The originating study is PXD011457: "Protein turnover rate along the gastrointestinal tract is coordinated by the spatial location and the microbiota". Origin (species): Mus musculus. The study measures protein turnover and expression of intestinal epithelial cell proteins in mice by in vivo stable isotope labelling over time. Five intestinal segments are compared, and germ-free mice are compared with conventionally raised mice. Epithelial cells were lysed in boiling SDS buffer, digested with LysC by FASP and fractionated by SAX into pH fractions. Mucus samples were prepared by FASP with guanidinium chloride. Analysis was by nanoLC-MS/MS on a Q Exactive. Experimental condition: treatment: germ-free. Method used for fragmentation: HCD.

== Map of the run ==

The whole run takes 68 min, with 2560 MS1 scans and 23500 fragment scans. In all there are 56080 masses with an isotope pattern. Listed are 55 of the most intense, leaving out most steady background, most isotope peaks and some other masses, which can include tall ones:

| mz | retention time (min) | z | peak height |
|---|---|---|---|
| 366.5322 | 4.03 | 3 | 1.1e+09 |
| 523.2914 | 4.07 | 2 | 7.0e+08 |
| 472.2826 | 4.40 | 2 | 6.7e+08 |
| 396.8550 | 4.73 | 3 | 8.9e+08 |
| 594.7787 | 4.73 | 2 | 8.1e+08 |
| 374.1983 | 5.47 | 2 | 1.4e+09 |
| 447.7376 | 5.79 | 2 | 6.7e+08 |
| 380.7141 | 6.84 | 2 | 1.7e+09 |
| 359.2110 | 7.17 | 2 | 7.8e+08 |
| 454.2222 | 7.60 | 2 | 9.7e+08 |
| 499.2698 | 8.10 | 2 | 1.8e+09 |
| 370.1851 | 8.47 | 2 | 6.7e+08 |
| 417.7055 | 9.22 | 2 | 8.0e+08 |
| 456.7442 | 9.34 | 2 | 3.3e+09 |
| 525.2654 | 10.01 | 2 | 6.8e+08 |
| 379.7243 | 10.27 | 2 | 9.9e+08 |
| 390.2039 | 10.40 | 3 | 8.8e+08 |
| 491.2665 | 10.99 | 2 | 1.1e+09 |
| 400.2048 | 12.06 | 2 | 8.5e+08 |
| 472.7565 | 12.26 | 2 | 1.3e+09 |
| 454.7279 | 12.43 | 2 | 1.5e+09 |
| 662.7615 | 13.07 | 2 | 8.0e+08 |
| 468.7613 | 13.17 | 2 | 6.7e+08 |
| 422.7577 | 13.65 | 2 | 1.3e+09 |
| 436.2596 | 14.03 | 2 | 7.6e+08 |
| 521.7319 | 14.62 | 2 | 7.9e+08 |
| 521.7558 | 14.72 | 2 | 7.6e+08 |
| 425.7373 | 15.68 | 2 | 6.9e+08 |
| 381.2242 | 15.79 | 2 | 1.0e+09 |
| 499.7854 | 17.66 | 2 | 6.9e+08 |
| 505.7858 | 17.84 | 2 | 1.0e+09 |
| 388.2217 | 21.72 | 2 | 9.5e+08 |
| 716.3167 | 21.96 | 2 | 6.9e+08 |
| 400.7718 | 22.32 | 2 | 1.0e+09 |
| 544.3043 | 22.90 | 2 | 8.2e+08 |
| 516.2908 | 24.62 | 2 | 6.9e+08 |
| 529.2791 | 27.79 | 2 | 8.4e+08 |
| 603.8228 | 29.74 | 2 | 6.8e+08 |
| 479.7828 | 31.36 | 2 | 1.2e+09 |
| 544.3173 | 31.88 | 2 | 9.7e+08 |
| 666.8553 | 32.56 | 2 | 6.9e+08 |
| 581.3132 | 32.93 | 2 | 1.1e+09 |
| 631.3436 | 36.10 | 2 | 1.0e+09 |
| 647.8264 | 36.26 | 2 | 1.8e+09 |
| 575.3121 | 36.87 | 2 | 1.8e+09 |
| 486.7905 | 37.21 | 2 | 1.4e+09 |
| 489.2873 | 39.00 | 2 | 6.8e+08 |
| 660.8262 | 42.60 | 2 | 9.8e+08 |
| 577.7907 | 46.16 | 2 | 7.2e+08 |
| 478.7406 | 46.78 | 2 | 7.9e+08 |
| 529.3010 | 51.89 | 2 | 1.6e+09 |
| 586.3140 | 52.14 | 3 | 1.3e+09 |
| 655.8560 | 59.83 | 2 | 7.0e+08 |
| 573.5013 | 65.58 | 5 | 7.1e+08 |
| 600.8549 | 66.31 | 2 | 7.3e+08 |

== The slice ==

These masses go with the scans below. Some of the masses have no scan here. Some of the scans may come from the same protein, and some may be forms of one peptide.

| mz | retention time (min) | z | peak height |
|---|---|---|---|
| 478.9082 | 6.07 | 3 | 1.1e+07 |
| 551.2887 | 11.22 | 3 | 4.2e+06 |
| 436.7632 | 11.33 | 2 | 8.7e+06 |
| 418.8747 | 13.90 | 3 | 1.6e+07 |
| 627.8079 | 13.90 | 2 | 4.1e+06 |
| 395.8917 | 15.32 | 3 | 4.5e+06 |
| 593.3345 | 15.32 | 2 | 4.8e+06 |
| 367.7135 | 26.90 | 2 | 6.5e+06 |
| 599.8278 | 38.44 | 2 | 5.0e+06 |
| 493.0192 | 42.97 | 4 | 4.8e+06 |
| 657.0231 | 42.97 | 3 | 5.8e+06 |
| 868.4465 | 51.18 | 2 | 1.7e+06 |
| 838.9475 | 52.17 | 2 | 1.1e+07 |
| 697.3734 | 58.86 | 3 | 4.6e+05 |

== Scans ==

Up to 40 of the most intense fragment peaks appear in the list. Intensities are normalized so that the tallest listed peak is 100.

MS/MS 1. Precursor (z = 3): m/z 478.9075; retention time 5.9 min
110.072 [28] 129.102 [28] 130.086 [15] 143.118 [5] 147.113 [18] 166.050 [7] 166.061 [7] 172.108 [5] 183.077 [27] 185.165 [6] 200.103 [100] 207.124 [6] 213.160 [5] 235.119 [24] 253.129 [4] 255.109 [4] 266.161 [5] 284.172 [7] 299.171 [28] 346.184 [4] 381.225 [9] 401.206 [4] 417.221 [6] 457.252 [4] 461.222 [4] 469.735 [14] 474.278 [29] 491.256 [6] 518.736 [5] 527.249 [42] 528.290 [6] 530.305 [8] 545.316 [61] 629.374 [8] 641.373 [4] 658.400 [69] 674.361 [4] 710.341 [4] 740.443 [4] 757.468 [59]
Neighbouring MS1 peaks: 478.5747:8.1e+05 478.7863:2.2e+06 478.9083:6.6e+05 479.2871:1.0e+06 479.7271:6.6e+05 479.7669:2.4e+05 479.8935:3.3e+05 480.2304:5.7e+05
Match: unassigned
Seems to contain ions of: AQVLAGGRGK, 2+, precursor 478.79. Ions: y1 147.113, b2 200.103, b3 299.171, y5 474.278, y6 545.316, y7 658.400, y8 757.468

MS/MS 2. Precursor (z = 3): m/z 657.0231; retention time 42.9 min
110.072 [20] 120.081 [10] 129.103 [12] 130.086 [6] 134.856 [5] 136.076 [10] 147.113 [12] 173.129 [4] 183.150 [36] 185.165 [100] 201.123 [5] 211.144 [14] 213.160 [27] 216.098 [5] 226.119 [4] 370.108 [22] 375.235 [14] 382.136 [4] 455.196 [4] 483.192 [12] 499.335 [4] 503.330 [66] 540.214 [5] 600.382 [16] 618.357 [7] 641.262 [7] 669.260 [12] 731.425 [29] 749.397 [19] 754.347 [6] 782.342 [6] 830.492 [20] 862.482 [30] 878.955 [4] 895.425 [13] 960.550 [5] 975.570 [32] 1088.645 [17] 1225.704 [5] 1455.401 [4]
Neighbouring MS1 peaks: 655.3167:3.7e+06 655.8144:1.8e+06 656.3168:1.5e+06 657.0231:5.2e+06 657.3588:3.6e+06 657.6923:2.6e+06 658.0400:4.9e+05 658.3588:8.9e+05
Match: IVTGGSDNHLILMDLRSK
Estimated probability: 99%
Ion assignments:
mz,ion
147.113,y1 +K
503.330,y4 +LRS
618.357,y5 +D
749.397,y6 +M
862.482,y7 +L
975.570,y8 +I
1088.645,y9 +L
1225.704,y10 +H
878.955,y16^2+
213.160,b2 +IV
129.103,y1-H2O
130.086,y1-NH3
185.165,a2
173.129,internal-VT-CO
201.123,internal-VT
216.098,internal-TGG
110.072,Imm-H

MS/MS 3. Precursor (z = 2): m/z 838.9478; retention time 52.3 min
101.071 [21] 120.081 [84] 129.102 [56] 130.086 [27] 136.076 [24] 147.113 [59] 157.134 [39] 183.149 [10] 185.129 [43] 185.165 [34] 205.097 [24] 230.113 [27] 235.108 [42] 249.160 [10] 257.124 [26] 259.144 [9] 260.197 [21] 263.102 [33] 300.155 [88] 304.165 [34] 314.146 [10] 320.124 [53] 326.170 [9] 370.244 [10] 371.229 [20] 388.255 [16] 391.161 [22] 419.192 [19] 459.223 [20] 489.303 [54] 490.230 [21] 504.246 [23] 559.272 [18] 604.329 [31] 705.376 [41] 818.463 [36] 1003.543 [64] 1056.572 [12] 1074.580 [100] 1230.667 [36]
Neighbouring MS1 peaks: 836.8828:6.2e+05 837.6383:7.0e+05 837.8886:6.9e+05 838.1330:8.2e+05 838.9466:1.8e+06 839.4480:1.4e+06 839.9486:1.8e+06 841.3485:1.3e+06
Match: LADFGVAGQLTDTQIK
Estimated probability: 99%
Ion assignments:
mz,ion
147.113,y1 +K
260.197,y2 +I
388.255,y3 +Q
489.303,y4 +T
604.329,y5 +D
705.376,y6 +T
818.463,y7 +L
1003.543,y9 +GQ
1074.580,y10 +A
1230.667,y12 +GV
185.129,b2 +LA
300.155,b3 +D
504.246,b5 +FG
129.102,y1-H2O
130.086,y1-NH3
370.244,y3-H2O
371.229,y3-NH3
1056.572,y10-H2O
157.134,a2
205.097,internal-FG
230.113,internal-TQ
235.108,internal-DF-CO
257.124,internal-AGQ
263.102,internal-DF
304.165,internal-FGV
320.124,internal-DFG
391.161,internal-ADFG
419.192,internal-DFGV
101.071,Imm-Q
120.081,Imm-F

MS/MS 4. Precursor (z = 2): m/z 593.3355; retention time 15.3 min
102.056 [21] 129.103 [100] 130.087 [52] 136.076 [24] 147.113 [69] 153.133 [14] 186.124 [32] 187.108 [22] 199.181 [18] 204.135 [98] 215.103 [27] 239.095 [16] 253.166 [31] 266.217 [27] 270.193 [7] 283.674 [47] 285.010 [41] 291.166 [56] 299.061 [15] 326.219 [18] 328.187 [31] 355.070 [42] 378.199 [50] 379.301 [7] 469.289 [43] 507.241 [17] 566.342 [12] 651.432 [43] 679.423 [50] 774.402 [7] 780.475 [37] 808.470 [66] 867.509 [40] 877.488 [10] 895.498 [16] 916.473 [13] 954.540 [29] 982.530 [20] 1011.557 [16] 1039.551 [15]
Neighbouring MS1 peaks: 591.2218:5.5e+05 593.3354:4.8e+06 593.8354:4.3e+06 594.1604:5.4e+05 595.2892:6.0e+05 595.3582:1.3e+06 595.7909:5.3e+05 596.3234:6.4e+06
Match: LRAAGPLESSGK
Estimated probability: 99%
Ion assignments:
mz,ion
147.113,y1 +K
204.135,y2 +G
291.166,y3 +S
378.199,y4 +S
507.241,y5 +E
774.402,y8 +GPL
916.473,y10 +AA
270.193,b2 +LR
469.289,b5 +AAG
566.342,b6 +P
283.674,b6^2+
679.423,b7 +L
808.470,b8 +E
895.498,b9 +S
982.530,b10 +S
1039.551,b11 +G
129.103,y1-H2O
130.087,y1-NH3
186.124,y2-H2O
187.108,y2-NH3
253.166,b2-NH3
877.488,b9-H2O
651.432,a7
780.475,a8
867.509,a9
954.540,a10
1011.557,a11
102.056,Imm-E

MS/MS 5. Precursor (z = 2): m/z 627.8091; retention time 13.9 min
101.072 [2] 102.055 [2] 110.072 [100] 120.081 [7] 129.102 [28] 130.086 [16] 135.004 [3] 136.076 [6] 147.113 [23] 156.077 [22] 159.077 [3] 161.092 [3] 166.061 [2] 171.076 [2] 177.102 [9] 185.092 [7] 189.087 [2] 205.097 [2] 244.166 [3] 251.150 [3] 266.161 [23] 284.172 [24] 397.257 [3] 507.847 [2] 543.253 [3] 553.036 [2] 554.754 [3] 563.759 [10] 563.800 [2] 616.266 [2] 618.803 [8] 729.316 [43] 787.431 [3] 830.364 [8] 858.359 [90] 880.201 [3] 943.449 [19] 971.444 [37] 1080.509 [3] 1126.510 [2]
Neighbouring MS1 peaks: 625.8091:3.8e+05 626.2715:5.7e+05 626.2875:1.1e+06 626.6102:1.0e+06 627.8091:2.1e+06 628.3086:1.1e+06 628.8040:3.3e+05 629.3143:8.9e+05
Match: [Acetyl]-AASRDADEIHK
Estimated probability: 99%
Ion assignments:
mz,ion
147.113,y1 +K
284.172,y2 +H
397.257,y3 +I
185.092,b2 +[Acetyl]-AA
543.253,b5 +SRD
729.316,b7 +AD
858.359,b8 +E
971.444,b9 +I
554.754,b10^2+ +H
129.102,y1-H2O
130.086,y1-NH3
266.161,y2-H2O
830.364,a8
943.449,a9
618.803,precursor-H2O^2+
159.077,internal-AS
251.150,internal-IH
102.055,Imm-E
110.072,Imm-H

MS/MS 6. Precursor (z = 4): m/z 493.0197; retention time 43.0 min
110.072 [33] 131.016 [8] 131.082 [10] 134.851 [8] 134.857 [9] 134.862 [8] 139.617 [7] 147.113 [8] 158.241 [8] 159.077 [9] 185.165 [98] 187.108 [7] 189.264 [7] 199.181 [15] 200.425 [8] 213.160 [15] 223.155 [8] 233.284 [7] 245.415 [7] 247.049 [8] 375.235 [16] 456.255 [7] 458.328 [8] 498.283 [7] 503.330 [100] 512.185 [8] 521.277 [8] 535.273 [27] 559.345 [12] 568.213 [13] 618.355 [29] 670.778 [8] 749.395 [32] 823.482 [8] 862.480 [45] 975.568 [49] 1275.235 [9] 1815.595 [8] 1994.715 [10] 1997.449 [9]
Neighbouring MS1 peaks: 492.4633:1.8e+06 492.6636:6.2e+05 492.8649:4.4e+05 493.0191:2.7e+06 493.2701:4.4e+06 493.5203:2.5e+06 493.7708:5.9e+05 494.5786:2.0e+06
The same neutral mass as scan 2, at another charge and at about the same time. Shared peaks include that scan's b2, y1, y4, y5, y6, y7 and y8.
Match: IVTGGSDNHLILMDLRSK
Estimated probability: 90%
Ion assignments:
mz,ion
147.113,y1 +K
503.330,y4 +LRS
618.355,y5 +D
749.395,y6 +M
862.480,y7 +L
975.568,y8 +I
213.160,b2 +IV
185.165,a2
131.082,internal-TG-CO
159.077,internal-TG
110.072,Imm-H

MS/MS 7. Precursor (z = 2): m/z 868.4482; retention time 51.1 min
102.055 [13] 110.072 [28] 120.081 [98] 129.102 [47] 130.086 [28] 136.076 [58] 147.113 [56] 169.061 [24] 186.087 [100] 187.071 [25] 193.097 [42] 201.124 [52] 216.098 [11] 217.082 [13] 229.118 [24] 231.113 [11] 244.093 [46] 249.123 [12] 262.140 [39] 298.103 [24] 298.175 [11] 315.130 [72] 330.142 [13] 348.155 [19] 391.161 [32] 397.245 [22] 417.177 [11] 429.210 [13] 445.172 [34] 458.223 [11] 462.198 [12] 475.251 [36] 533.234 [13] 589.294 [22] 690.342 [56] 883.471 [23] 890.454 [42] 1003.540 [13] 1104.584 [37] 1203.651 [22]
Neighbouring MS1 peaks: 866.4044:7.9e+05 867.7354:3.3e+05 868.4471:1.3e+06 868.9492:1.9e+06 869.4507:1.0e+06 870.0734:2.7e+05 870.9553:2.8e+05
Match: ANEFAVTLTVTNNVDK
Estimated probability: 99%
Ion assignments:
mz,ion
147.113,y1 +K
262.140,y2 +D
475.251,y4 +NV
589.294,y5 +N
690.342,y6 +T
890.454,y8 +TV
1003.540,y9 +L
1104.584,y10 +T
1203.651,y11 +V
186.087,b2 +AN
315.130,b3 +E
462.198,b4 +F
533.234,b5 +A
129.102,y1-H2O
130.086,y1-NH3
458.223,y4-NH3
169.061,b2-NH3
298.103,b3-NH3
445.172,b4-NH3
201.124,internal-VT
216.098,internal-TN
244.093,internal-NE
330.142,internal-TNN
348.155,internal-EFA
391.161,internal-NEF
429.210,internal-VTNN
102.055,Imm-E
120.081,Imm-F

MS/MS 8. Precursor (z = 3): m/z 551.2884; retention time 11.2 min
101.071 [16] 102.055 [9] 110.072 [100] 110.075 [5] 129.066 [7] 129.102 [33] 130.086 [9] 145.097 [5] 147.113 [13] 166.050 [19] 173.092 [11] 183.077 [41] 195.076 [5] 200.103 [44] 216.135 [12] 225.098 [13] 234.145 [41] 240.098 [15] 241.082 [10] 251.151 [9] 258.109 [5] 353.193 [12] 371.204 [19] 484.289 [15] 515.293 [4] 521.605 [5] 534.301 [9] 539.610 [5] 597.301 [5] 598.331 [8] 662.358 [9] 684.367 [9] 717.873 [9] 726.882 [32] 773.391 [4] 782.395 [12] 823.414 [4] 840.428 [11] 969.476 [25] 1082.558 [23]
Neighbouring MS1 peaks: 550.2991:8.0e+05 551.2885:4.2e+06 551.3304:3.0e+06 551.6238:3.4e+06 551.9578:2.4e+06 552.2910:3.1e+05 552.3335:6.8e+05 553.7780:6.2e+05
Match: AQEQQQRVAELHSK
Estimated probability: 99%
Ion assignments:
mz,ion
147.113,y1 +K
234.145,y2 +S
371.204,y3 +H
484.289,y4 +L
684.367,y6 +AE
534.301,y9^2+ +QRV
598.331,y10^2+ +Q
662.358,y11^2+ +Q
726.882,y12^2+ +E
200.103,b2 +AQ
129.102,y1-H2O
130.086,y1-NH3
216.135,y2-H2O
353.193,y3-H2O
717.873,y12-H2O^2+
782.395,y13-NH3^2+
183.077,b2-NH3
225.098,internal-HS
240.098,internal-QE-H2O
251.151,internal-LH
258.109,internal-QE
101.071,Imm-Q
102.055,Imm-E
110.072,Imm-H

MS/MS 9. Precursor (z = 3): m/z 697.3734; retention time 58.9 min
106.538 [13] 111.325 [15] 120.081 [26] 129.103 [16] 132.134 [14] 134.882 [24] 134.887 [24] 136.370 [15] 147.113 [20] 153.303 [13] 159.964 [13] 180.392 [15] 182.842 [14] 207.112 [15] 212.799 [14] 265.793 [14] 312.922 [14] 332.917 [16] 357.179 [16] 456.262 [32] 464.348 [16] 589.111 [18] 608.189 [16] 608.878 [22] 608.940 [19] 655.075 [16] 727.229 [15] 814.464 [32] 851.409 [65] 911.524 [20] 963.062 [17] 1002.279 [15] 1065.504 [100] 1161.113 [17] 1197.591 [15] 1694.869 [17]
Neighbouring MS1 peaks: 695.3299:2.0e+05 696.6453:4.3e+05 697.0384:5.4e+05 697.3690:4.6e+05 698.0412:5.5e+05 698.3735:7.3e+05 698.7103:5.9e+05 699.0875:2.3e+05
Match: VDMRTISFDIPPQEVLTK selected as M+1
Estimated probability: 60%
Ion assignments:
mz,ion
147.113,y1 +K
814.464,y7
911.524,y8 +P
456.262,y8^2+
1065.504,b9
129.103,y1-H2O
357.179,internal-QEV
120.081,Imm-F

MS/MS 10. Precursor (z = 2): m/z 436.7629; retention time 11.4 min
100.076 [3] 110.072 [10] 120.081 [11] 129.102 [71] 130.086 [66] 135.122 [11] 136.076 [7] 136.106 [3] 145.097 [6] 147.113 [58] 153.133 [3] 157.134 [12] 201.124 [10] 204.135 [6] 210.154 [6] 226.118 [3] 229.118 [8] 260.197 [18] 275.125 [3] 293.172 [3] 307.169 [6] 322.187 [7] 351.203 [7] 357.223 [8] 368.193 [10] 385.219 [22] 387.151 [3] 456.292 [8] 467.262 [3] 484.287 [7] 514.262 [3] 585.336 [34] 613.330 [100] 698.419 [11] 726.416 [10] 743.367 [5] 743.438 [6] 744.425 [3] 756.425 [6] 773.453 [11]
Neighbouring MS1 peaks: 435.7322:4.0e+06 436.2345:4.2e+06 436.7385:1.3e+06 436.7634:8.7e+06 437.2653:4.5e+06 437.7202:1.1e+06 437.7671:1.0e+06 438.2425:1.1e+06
Match: VERVEIK
Estimated probability: 99%
Ion assignments:
mz,ion
147.113,y1 +K
260.197,y2 +I
773.453,y6
229.118,b2 +VE
385.219,b3 +R
484.287,b4 +V
613.330,b5 +E
307.169,b5^2+
726.416,b6 +I
129.102,y1-H2O
130.086,y1-NH3
756.425,y6-NH3
368.193,b3-NH3
467.262,b4-NH3
201.124,a2
357.223,a3
456.292,a4
585.336,a5
698.419,a6
514.262,internal-ERVE

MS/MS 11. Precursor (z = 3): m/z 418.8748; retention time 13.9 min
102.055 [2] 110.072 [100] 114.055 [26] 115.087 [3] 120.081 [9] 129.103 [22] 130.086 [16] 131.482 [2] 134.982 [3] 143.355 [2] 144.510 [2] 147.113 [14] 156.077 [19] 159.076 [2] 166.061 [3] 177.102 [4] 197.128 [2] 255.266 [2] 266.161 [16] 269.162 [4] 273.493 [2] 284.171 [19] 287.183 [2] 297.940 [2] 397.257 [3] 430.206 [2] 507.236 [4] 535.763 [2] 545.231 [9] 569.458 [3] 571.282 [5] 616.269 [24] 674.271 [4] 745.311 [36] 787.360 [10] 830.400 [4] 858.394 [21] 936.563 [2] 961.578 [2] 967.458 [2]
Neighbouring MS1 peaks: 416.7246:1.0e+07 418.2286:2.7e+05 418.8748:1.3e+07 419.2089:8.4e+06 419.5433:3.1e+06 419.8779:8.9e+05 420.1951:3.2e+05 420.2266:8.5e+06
The same neutral mass as scan 5, in a different charge state and at about the same time. Recurring here: that scan's y1, y2 and y3.
Match: [Acetyl]-AASRDADEIHK
Estimated probability: 99%
Ion assignments:
mz,ion
147.113,y1 +K
284.171,y2 +H
397.257,y3 +I
535.763,y9^2+
571.282,y10^2+ +A
114.055,b1 +[Acetyl]-A
129.103,y1-H2O
130.086,y1-NH3
266.161,y2-H2O
159.076,internal-AS
430.206,internal-ASRD
102.055,Imm-E
110.072,Imm-H

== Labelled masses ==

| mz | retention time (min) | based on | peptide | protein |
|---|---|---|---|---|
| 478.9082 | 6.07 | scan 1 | unassigned | - |
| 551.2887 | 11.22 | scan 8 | AQEQQQRVAELHSK | Rrbp1 |
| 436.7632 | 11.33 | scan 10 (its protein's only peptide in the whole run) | VERVEIK | Stom (rests on one peptide) |
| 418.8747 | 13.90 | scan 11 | [Acetyl]-AASRDADEIHK | As3mt |
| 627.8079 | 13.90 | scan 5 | [Acetyl]-AASRDADEIHK | As3mt |
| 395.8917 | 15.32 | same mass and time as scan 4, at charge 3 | LRAAGPLESSGK | Rrbp1 |
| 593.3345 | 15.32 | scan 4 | LRAAGPLESSGK | Rrbp1 |
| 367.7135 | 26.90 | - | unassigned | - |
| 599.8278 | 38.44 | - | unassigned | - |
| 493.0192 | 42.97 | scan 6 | IVTGGSDNHLILMDLRSK | Shmt1 |
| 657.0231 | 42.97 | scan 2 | IVTGGSDNHLILMDLRSK | Shmt1 |
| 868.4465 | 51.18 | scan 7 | ANEFAVTLTVTNNVDK | Sval1 |
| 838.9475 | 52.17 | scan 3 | LADFGVAGQLTDTQIK | Stk24 (or a close relative) |
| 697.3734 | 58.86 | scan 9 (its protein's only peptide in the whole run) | VDMRTISFDIPPQEVLTK selected as M+1 (uncertain) | Stom, if the peptide is right (rests on one peptide) |

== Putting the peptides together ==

- Scans 4 and 8: 2 peptides of Ribosome-binding protein 1 (Rrbp1, Q99PL5). These scans cover residues 1111-1124 and 1527-1538 of its 1605 residues.